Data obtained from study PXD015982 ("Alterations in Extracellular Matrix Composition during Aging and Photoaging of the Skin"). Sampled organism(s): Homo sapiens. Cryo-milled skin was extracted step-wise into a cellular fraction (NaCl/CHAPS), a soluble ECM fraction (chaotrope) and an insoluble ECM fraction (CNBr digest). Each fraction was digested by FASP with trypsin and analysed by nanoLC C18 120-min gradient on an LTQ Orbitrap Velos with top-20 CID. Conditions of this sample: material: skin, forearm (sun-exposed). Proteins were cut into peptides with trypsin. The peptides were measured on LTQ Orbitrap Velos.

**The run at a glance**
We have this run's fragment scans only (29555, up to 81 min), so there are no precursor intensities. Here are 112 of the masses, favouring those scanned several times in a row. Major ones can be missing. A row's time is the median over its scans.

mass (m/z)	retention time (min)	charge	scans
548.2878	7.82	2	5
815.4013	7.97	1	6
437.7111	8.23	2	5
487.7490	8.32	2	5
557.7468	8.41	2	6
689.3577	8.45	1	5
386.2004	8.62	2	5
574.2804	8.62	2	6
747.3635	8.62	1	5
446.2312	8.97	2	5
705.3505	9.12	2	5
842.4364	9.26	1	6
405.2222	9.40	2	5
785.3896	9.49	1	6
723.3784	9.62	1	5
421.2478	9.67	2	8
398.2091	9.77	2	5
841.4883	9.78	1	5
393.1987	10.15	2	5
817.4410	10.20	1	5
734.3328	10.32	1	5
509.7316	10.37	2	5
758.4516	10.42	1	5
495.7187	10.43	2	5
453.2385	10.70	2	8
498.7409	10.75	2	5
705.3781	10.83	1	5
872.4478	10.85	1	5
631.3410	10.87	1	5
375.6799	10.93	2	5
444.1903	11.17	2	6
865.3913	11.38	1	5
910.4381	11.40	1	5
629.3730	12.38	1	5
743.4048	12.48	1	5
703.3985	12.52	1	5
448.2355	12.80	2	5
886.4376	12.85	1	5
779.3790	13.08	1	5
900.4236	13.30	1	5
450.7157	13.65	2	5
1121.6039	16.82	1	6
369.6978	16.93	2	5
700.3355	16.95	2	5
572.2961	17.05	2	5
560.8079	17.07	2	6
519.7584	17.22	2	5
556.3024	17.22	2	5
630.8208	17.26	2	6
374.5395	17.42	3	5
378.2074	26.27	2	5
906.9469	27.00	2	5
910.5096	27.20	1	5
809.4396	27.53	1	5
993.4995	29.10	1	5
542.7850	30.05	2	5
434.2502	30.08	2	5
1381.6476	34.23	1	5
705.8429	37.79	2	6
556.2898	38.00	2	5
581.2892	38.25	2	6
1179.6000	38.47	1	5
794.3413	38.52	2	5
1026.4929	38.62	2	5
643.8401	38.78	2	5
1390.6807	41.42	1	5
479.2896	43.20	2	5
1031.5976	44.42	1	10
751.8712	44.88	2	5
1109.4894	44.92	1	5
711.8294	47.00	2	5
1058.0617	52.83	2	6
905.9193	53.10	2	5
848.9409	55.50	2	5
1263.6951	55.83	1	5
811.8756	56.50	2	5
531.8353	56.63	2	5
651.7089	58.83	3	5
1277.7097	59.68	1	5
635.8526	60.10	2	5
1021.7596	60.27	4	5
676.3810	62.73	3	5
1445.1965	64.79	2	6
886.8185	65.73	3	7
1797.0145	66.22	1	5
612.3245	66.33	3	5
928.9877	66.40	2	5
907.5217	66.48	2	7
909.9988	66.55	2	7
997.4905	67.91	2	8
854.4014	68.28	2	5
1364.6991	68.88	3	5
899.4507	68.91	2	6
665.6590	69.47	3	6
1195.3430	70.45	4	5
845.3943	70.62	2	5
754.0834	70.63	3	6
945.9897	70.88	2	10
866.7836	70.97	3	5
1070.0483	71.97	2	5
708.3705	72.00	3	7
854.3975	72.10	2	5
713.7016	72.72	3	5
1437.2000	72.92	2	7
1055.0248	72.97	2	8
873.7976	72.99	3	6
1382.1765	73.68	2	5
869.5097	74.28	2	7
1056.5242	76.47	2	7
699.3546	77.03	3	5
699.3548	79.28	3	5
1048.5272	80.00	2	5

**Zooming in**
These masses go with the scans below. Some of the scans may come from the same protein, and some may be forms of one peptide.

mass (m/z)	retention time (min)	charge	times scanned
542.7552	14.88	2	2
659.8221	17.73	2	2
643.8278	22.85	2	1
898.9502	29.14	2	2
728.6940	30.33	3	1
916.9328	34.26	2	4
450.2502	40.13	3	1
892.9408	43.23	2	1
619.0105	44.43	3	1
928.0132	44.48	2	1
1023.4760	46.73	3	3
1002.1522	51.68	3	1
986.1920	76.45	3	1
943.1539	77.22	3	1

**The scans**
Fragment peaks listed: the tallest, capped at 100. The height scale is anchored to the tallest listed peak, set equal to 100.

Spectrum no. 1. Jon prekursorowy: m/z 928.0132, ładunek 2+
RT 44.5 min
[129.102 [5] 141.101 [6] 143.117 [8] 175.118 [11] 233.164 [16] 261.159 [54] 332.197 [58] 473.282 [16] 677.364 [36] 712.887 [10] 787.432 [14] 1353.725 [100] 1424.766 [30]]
Peptide call: LFAVAPNQNLK(+57.02)EQGLR
Match confidence: very low
Source protein: Collagen alpha-2(VI) chain (COL6A2, P12110), if the peptide is right
Fragment ions:
175.12: y1
233.16: a2
261.16: b2
332.20: b3
473.28: y4
677.36: y11²⁺
712.89: y12²⁺
1353.73: y11
1424.77: y12

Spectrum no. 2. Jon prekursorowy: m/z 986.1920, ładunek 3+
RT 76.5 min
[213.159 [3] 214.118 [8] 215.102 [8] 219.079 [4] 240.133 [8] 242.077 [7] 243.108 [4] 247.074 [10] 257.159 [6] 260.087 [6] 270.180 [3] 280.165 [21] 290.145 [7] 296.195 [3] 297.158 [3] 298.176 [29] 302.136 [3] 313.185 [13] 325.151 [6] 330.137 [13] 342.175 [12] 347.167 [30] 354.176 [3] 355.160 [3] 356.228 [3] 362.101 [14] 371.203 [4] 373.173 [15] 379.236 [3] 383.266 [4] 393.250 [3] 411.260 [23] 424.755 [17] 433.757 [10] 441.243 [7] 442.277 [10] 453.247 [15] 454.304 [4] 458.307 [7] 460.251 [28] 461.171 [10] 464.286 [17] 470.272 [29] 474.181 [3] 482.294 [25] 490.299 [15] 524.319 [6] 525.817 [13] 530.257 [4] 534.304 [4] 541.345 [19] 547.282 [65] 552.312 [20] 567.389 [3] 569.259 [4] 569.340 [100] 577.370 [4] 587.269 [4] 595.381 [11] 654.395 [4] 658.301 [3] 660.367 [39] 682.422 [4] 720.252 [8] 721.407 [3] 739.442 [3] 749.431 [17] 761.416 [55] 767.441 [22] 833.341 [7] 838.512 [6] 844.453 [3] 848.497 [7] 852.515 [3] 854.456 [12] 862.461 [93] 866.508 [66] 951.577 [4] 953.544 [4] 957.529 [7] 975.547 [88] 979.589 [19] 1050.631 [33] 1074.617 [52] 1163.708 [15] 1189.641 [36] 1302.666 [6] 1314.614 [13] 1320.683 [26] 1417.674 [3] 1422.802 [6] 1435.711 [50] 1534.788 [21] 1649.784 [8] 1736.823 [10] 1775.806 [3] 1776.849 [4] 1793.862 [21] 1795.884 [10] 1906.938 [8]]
Peptide call: KQNVVPTVLALGSDVDMDVLTTLSLGDR
Match confidence: very high
Source protein: Collagen alpha-2(VI) chain (COL6A2, P12110)
Fragment ions:
213.16: internal-VL
214.12: internal-NV
215.10: internal-DV
219.08: internal-DM-CO
240.13: b2-NH3
242.08: internal-GSD-H2O
243.11: internal-QN
247.07: internal-DM
257.16: b2
260.09: internal-GSD
280.17: internal-VPT-H2O
290.15: y2
296.20: internal-VVP
298.18: internal-VPT
302.14: internal-SDV
313.19: internal-NVV
330.14: y3-NH3
342.18: internal-QNV
347.17: y3
354.18: b3-NH3
362.10: internal-DMD
371.20: b3
373.17: internal-LGSD
411.26: internal-PTVL
424.76: b8-H2O²⁺
433.76: b8²⁺
441.24: internal-QNVV
442.28: a4
453.25: b4-NH3
460.25: y4
461.17: internal-DVDM
470.27: b4
482.29: internal-PTVLA
490.30: b9²⁺
525.82: b10²⁺
530.26: y5-NH3
541.35: a5
547.28: y5
552.31: b5-NH3
569.34: b5
595.38: internal-PTVLAL
654.40: b13²⁺
660.37: y6
739.44: a7
749.43: b7-H2O
761.42: y7
767.44: b7
838.51: a8
844.45: y8-H2O
848.50: b8-H2O
862.46: y8
866.51: b8
957.53: y9-H2O
975.55: y9
979.59: b9
1050.63: b10
1074.62: y10
1163.71: b11
1189.64: y11
1302.67: y12-H2O
1320.68: y12
1422.80: b14
1435.71: y13
1534.79: y14
1736.82: y16
1776.85: y17-NH3
1793.86: y17
1906.94: y18

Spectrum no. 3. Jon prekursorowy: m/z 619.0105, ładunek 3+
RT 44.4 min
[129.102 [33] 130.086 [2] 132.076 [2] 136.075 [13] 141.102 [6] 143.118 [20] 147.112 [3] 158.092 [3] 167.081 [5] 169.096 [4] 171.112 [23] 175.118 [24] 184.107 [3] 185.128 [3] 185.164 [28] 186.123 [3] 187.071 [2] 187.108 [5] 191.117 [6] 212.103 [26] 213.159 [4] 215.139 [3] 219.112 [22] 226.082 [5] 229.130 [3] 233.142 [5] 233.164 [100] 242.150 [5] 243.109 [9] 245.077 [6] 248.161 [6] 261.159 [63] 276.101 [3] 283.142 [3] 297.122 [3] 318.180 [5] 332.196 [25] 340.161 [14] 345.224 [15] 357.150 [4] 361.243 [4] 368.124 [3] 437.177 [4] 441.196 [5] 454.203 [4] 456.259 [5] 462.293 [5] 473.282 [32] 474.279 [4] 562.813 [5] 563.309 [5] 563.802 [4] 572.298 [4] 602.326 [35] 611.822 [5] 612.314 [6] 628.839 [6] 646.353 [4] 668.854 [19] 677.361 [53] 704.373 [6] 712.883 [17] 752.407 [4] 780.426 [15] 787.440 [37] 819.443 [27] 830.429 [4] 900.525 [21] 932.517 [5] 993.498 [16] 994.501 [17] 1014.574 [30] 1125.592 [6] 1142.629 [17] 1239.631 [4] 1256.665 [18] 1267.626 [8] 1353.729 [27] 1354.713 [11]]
Peptide call: LFAVAPNQNLK(+57.02)EQGLR
Match confidence: high
Source protein: Collagen alpha-2(VI) chain (COL6A2, P12110)
Fragment ions:
141.10: internal-AP-CO
143.12: internal-AV-CO
158.09: y1-NH3
169.10: internal-AP
171.11: internal-AV
175.12: y1
184.11: internal-PN-CO
191.12: internal-FA-CO
212.10: internal-PN
219.11: internal-FA
233.16: a2
242.15: internal-AVA
243.11: internal-NQ
261.16: b2
283.14: internal-APN
318.18: internal-FAV
332.20: b3
340.16: internal-PNQ
345.22: y3
357.15: internal-NQN
454.20: internal-PNQN
456.26: y4-NH3
473.28: y4
562.81: y9-H2O²⁺
563.31: y9-NH3²⁺
602.33: y5
628.84: y10²⁺
668.85: y11-NH3²⁺
677.36: y11²⁺
704.37: y12-NH3²⁺
712.88: y12²⁺
752.41: internal-PNQNLK(+57.02)
787.44: y6
900.53: y7
1014.57: y8
1125.59: y9-NH3
1142.63: y9
1239.63: y10-NH3
1256.67: y10
1353.73: y11

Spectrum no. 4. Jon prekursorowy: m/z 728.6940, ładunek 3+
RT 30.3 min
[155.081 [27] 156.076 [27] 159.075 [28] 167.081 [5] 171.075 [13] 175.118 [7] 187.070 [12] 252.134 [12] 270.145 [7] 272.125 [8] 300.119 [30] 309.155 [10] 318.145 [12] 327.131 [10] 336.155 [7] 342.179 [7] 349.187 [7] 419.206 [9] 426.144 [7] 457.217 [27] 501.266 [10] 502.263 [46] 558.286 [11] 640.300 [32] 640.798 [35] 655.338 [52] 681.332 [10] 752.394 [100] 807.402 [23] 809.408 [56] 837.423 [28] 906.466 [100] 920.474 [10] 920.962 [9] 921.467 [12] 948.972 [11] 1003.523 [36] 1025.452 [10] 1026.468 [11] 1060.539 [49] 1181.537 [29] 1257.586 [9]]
Peptide call: GETGPAGRP(+15.99)GEVGPPGPPGPAGEK
Match confidence: moderate
Other contenders: GETGP(+15.99)AGRPGEVGPPGPPGPAGEK, very low
Same sequence; the site is what is uncertain.
Source protein: Collagen alpha-1(I) chain (COL1A1, P02452), if the peptide is right
Fragment ions under the best match:
155.08: internal-GP
159.08: a2
171.08: internal-P(+15.99)G
187.07: b2
252.13: internal-GPP
300.12: internal-P(+15.99)GE
309.16: internal-GPPG
327.13: b4-H2O
349.19: internal-PPGP
501.27: y5
502.26: y11²⁺
558.29: y6
655.34: y7
752.39: y8
809.41: y9
906.47: y10
920.47: y20²⁺
948.97: y21²⁺
1003.52: y11
1025.45: b11
1060.54: y12
1181.54: b13

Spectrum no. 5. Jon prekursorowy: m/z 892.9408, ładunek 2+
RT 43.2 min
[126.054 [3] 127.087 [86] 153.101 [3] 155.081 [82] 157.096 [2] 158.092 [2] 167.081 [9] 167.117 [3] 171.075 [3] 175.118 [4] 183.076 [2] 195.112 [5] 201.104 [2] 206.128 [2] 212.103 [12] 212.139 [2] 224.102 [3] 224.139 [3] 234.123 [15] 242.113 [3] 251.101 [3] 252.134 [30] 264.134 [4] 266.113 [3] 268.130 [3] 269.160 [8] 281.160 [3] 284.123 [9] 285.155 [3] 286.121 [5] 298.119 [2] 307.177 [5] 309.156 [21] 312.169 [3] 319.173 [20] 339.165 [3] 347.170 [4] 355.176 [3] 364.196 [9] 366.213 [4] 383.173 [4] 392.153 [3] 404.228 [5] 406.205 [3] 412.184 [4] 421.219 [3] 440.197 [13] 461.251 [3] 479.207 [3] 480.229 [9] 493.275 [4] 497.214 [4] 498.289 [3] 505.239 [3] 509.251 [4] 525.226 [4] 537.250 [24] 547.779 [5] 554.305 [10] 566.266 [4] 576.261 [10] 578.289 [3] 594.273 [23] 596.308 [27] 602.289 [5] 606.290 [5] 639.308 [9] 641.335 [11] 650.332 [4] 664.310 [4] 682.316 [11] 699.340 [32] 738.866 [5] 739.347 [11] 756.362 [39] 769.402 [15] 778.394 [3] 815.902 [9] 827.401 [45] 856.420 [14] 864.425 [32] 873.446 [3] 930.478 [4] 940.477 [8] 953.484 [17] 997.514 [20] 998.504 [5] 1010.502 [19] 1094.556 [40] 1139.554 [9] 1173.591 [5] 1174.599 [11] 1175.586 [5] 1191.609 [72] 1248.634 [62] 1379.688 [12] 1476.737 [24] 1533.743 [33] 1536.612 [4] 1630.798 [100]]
Peptide call: GPPGPMGPPGLAGPPGESGR
Match confidence: very high
Source protein: Collagen alpha-1(I) chain (COL1A1, P02452)
Fragment ions:
127.09: a2
155.08: b2
158.09: y1-NH3
167.12: internal-PP-CO
175.12: y1
195.11: internal-PP
224.14: a3
234.12: b3-H2O
252.13: b3
266.11: internal-PGE-H2O
281.16: a4
284.12: internal-PGE
286.12: internal-GPM
309.16: b4
319.17: y3
383.17: internal-PGPM
406.21: b5
440.20: internal-PGPMG
480.23: internal-PPGPM
493.28: internal-PPGLAG
505.24: y5
509.25: a6
525.23: internal-PPGESG
537.25: b6
547.78: y12²⁺
576.26: b7-H2O
594.27: b7
596.31: y13²⁺
602.29: y6
682.32: y7-NH3
699.34: y7
738.87: y16²⁺
756.36: y8
815.90: y18²⁺
827.40: y9
864.43: y19²⁺
940.48: y10
997.51: y11
1094.56: y12
1173.59: y13-H2O
1191.61: y13
1248.63: y14
1476.74: y16
1533.74: y17
1630.80: y18

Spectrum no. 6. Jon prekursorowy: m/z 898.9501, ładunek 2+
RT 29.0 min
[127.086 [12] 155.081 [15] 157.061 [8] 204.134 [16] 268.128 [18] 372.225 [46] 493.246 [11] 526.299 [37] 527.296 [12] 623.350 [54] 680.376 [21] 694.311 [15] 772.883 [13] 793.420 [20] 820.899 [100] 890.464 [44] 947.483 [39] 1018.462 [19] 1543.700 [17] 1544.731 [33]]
Peptide call: VGPP(+15.99)GPSGNAGPP(+15.99)GPPGPAGK
Match confidence: very low
Source protein: Collagen alpha-1(I) chain (COL1A1, P02452), if the peptide is right
Fragment ions:
127.09: internal-GP-CO
155.08: internal-GP
204.13: y2
268.13: internal-GPP(+15.99)
372.23: y4
526.30: y6
623.35: y7
680.38: y8
793.42: y9
820.90: y19²⁺
890.46: y10
947.48: y11

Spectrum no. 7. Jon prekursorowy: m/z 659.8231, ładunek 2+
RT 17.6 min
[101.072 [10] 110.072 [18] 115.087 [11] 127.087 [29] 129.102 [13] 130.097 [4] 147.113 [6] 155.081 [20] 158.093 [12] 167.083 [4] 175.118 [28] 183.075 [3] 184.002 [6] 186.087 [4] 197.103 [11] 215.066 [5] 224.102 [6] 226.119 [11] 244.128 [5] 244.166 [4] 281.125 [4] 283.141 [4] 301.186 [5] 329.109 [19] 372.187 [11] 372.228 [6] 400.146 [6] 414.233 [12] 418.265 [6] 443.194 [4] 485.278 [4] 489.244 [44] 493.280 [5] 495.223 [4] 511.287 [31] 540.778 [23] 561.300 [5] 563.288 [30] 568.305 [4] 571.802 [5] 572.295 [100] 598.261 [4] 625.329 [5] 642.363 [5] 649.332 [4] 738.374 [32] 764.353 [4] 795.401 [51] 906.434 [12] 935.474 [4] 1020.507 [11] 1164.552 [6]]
Peptide call: GPSGPQGP(+15.99)GGPP(+15.99)GPK
Match confidence: moderate
Source protein: Collagen alpha-1(I) chain (COL1A1, P02452), if the peptide is right
Fragment ions:
101.07: imm(Q)
127.09: a2
129.10: y1-H2O
147.11: y1
155.08: b2
224.10: b3-H2O
244.17: y2
281.13: b4-H2O
283.14: internal-GPQ
301.19: y3
414.23: y4
511.29: y5
568.31: y6
625.33: y7
738.37: y8
795.40: y9
906.43: y10-NH3
1020.51: y11
1164.55: y13

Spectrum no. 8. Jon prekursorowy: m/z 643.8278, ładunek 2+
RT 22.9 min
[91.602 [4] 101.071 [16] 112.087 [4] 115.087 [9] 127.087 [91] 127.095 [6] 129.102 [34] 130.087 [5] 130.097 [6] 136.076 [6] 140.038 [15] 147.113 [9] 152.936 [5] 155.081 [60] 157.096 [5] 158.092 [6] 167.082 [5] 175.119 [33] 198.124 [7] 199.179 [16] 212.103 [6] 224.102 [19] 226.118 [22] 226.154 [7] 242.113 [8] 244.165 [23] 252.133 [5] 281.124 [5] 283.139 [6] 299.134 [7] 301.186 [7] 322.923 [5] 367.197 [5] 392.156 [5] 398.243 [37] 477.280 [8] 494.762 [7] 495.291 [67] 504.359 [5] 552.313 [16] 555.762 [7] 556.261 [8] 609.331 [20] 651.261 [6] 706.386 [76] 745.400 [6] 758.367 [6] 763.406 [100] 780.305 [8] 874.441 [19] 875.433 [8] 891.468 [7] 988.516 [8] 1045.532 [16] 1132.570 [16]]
Peptide call: GPSGPQGPGGPPGPK
Match confidence: very high
Source protein: Collagen alpha-1(I) chain (COL1A1, P02452)
Fragment ions:
101.07: imm(Q)
127.09: a2
129.10: y1-H2O
130.09: y1-NH3
147.11: y1
155.08: b2
198.12: internal-PQ-CO
212.10: internal-GPG
224.10: b3-H2O
226.12: internal-PQ
226.15: y2-H2O
242.11: b3
244.17: y2
252.13: internal-GPP
281.12: b4-H2O
283.14: internal-GPQ
299.13: b4
301.19: y3
398.24: y4
494.76: y11²⁺
495.29: y5
552.31: y6
609.33: y7
706.39: y8
763.41: y9
874.44: y10-NH3
891.47: y10
988.52: y11
1045.53: y12
1132.57: y13

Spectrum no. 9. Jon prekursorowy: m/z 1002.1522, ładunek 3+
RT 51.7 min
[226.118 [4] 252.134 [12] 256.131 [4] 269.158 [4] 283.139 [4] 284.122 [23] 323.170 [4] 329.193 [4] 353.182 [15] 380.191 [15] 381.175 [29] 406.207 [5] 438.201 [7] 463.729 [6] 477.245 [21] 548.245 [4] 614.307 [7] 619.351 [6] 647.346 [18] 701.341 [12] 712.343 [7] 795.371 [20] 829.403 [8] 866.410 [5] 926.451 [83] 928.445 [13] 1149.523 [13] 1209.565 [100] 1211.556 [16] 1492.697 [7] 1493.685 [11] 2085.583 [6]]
Peptide call: GLPGPPGAPGPQGFQGPPGEPGEPGASGPMGPR
Match confidence: high
Source protein: Collagen alpha-1(I) chain (COL1A1, P02452)
Fragment ions:
226.12: internal-PQ
252.13: internal-PGP
283.14: internal-GPQ
284.12: internal-PGE
323.17: internal-PPGA
329.19: y3
380.19: internal-PGPQ
381.18: internal-PPGE
406.21: internal-PGPPG
438.20: internal-PGEPG
463.73: y10²⁺
477.25: internal-PGPPGA
548.25: y12-NH3²⁺
614.31: y6
647.35: b8
701.34: y7
795.37: y17²⁺
829.40: y9
926.45: y10
1209.57: y13
1492.70: y16

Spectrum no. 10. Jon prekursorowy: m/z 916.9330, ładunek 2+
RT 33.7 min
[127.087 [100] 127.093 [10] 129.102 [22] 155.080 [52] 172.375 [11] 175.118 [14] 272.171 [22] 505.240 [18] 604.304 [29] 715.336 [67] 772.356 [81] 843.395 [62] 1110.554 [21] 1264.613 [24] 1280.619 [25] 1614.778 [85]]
Peptide call: GPP(+15.99)GPM(+15.99)GPPGLAGPP(+15.99)GESGR
Match confidence: very low
Other contenders: GPP(+15.99)GP(+15.99)MGPPGLAGPP(+15.99)GESGR, very low
Same sequence; the site is what is uncertain.
Source protein: Collagen alpha-1(I) chain (COL1A1, P02452), if the peptide is right
Fragment ions under the best match:
127.09: a2
155.08: b2
175.12: y1
505.24: y5
604.30: y13²⁺
715.34: y7
772.36: y8
843.40: y9
1110.55: y12
1264.61: y14
1614.78: y18-CH4SO

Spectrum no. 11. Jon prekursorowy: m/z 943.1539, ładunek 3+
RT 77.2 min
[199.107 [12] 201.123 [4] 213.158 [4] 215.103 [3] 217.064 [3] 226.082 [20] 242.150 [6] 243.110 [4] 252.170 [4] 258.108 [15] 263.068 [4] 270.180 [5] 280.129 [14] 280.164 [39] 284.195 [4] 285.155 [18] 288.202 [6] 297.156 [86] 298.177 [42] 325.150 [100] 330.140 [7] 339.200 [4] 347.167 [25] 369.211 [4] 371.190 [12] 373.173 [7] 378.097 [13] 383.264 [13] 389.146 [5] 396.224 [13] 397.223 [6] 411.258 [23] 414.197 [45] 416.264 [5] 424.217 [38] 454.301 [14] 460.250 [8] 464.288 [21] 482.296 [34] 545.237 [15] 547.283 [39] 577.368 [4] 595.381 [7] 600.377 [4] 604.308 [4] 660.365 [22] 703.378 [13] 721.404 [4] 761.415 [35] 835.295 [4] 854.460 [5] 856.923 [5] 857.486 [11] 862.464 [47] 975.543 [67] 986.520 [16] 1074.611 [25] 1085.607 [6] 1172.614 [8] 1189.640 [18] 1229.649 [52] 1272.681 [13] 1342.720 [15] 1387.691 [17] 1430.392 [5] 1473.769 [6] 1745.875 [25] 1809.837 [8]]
Relative to scan 2, the neutral mass is about 129.11 Da lighter. Recurring here: that scan's y4, y5, y6, y7, y8, y9, y10 and y11.
Peptide call: (-17.03)-QNVVPTVLALGSDVDM(+15.99)DVLTTLSLGDR
Match confidence: very high
Source protein: Collagen alpha-2(VI) chain (COL6A2, P12110)
Fragment ions:
199.11: internal-PT
201.12: internal-TV
213.16: internal-VL
215.10: internal-DV
226.08: b2
242.15: internal-ALG
263.07: internal-DM(+15.99)
280.16: internal-VPT-H2O
284.20: internal-VLA
297.16: a3
298.18: internal-VPT
325.15: b3
330.14: y3-NH3
347.17: y3
373.17: internal-LGSD
378.10: internal-DM(+15.99)D
396.22: a4
411.26: internal-PTVL
424.22: b4
460.25: y4
482.30: internal-PTVLA
547.28: y5
595.38: internal-PTVLAL
604.31: b6-H2O
660.37: y6
703.38: b7-H2O
761.42: y7
862.46: y8
975.54: y9
1074.61: y10
1172.61: y11-NH3
1189.64: y11
1272.68: y12-CH4SO
1809.84: y17

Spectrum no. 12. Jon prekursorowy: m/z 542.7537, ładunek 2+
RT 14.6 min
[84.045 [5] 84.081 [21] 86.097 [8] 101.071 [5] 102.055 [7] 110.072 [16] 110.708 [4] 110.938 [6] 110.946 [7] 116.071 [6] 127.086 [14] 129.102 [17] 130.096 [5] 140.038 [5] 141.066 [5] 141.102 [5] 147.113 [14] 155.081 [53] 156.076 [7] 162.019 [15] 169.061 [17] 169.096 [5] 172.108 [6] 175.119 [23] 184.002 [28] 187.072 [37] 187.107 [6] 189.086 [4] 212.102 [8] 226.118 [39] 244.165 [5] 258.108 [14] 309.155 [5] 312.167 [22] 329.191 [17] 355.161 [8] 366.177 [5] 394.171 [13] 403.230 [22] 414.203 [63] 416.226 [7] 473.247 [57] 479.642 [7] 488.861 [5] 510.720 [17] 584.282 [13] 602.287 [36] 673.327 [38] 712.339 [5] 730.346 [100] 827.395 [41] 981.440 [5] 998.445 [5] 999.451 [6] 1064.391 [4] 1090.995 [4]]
Peptide call: EGAPGAEGSPGR
Match confidence: very high
Source protein: Collagen alpha-1(I) chain (COL1A1, P02452)
Fragment ions:
84.05: imm(E-H2O)
102.06: a1
127.09: internal-PG-CO
141.10: internal-AP-CO
155.08: internal-PG
169.06: b2-H2O
169.10: internal-AP
175.12: y1
187.07: b2
226.12: internal-GAP
258.11: b3
312.17: y3-NH3
329.19: y3
355.16: b4
394.17: b5-H2O
414.20: y9²⁺
416.23: y4
473.25: y5
584.28: y6-H2O
602.29: y6
673.33: y7
712.34: y8-H2O
730.35: y8
827.40: y9

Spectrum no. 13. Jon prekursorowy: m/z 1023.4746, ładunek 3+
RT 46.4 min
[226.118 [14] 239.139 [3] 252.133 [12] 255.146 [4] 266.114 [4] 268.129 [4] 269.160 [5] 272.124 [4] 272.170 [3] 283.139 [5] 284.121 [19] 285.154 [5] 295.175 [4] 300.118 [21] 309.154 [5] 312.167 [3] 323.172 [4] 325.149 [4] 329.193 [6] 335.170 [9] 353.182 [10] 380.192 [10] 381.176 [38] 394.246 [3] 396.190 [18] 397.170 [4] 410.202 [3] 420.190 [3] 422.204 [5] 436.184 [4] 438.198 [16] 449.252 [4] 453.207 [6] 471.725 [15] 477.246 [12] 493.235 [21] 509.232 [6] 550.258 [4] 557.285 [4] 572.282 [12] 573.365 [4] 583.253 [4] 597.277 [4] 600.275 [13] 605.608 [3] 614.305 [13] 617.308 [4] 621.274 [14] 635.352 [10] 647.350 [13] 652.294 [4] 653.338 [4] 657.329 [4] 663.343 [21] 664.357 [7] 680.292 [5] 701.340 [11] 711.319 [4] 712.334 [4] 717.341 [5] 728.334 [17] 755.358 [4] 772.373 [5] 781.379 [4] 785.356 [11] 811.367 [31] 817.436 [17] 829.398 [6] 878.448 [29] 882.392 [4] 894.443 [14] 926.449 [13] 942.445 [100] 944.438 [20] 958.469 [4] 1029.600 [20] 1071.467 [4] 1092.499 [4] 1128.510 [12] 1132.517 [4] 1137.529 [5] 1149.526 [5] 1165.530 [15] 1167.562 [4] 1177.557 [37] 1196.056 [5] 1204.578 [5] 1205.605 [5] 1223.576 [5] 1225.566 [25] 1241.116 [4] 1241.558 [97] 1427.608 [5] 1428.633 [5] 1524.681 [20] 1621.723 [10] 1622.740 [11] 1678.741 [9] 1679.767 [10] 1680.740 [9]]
Relative to scan 9, the neutral mass is about 63.97 Da heavier. Recurring here: that scan's y3, y6, y7 and y9.
Peptide call: GLP(+15.99)GPPGAP(+15.99)GPQGFQGPPGEP(+15.99)GEP(+15.99)GASGPMGPR
Match confidence: moderate
Source protein: Collagen alpha-1(I) chain (COL1A1, P02452), if the peptide is right
Fragment ions:
226.12: internal-PGA
252.13: internal-GPP
255.15: y2-NH3
266.11: internal-PGE-H2O
268.13: internal-P(+15.99)GP
272.17: y2
283.14: internal-GPQ
284.12: internal-PGE
300.12: internal-GEP(+15.99)
309.15: internal-GPPG
312.17: y3-NH3
323.17: b4-H2O
329.19: y3
380.19: internal-QGPP
381.18: internal-PPGE
396.19: internal-P(+15.99)GPQ
397.17: internal-PGEP(+15.99)
422.20: internal-P(+15.99)GPPG
453.21: internal-P(+15.99)GPQG
471.73: y10²⁺
557.29: y5
597.28: y6-NH3
600.28: internal-P(+15.99)GPQGF
614.31: y6
621.27: y13²⁺
635.35: a8
663.34: b8
701.34: y7
755.36: y8-NH3
772.37: y8
811.37: y17²⁺
829.40: y9
942.45: y10
1071.47: y11
1128.51: y12
1241.56: y13
1427.61: y15
1524.68: y16
1621.72: y17
1622.74: y17 M+1
1678.74: y18

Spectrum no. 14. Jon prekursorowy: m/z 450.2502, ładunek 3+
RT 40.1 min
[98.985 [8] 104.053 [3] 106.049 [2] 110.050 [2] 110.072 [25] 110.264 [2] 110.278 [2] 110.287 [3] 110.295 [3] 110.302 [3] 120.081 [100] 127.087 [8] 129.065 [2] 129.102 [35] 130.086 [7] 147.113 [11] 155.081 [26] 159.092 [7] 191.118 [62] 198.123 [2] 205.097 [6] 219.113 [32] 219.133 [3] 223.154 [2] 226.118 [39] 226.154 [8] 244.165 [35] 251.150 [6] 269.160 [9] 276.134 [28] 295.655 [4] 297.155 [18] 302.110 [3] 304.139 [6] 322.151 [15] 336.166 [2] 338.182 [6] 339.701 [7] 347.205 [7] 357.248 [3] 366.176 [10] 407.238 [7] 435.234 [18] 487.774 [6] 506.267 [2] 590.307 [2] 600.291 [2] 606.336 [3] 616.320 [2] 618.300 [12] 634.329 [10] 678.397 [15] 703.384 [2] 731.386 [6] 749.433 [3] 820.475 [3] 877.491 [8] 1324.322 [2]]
Peptide call: AFGVPGAAPSHLPK
Match confidence: very high
Source protein: Retroviral-like aspartic protease 1 (ASPRV1, Q53RT3)
Fragment ions:
110.07: imm(H)
120.08: imm(F)
127.09: internal-PG-CO
129.07: internal-GA
129.10: y1-H2O
130.09: y1-NH3
147.11: y1
155.08: internal-PG
191.12: a2
205.10: internal-FG
219.11: b2
223.15: internal-HL-CO
226.12: internal-PGA
226.15: y2-H2O
244.17: y2
251.15: internal-HL
276.13: b3
297.16: internal-PGAA
304.14: internal-PSH-H2O
322.15: internal-PSH
338.18: internal-SHL
339.70: y6²⁺
357.25: y3
435.23: internal-PSHL
487.77: y10²⁺
678.40: y6
749.43: y7
820.48: y8
877.49: y9

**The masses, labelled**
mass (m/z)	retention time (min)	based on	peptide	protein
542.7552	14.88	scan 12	EGAPGAEGSPGR	COL1A1
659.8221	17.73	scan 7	GPSGPQGP(+15.99)GGPP(+15.99)GPK (uncertain)	COL1A1, if the peptide is right
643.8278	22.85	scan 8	GPSGPQGPGGPPGPK	COL1A1
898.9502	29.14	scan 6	VGPP(+15.99)GPSGNAGPP(+15.99)GPPGPAGK (only a guess)	COL1A1, if the peptide is right
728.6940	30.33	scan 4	GETGPAGRP(+15.99)GEVGPPGPPGPAGEK (uncertain)	COL1A1, if the peptide is right
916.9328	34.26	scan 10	GPP(+15.99)GPM(+15.99)GPPGLAGPP(+15.99)GESGR (only a guess)	COL1A1, if the peptide is right
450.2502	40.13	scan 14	AFGVPGAAPSHLPK	ASPRV1
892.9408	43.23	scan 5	GPPGPMGPPGLAGPPGESGR	COL1A1
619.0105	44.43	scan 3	LFAVAPNQNLK(+57.02)EQGLR	COL6A2
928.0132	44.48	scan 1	LFAVAPNQNLK(+57.02)EQGLR (only a guess)	COL6A2, if the peptide is right
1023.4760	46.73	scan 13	GLP(+15.99)GPPGAP(+15.99)GPQGFQGPPGEP(+15.99)GEP(+15.99)GASGPMGPR (uncertain)	COL1A1, if the peptide is right
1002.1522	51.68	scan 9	GLPGPPGAPGPQGFQGPPGEPGEPGASGPMGPR	COL1A1
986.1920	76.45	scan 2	KQNVVPTVLALGSDVDMDVLTTLSLGDR	COL6A2
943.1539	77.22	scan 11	(-17.03)-QNVVPTVLALGSDVDM(+15.99)DVLTTLSLGDR	COL6A2

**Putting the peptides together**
- Scans 2, 3 and 11: 3 peptides of Collagen alpha-2(VI) chain (COL6A2, P12110). These scans cover residues 187-202 and 966-993 of its 1019 residues. Scan 1 may belong here too.
- Scans 5, 8, 9 and 12: 4 peptides of Collagen alpha-1(I) chain (COL1A1, P02452). These scans cover residues 188-220, 416-430 and 995-1026 of its 1464 residues. Scans 4, 6, 7, 10 and 13 may belong here too.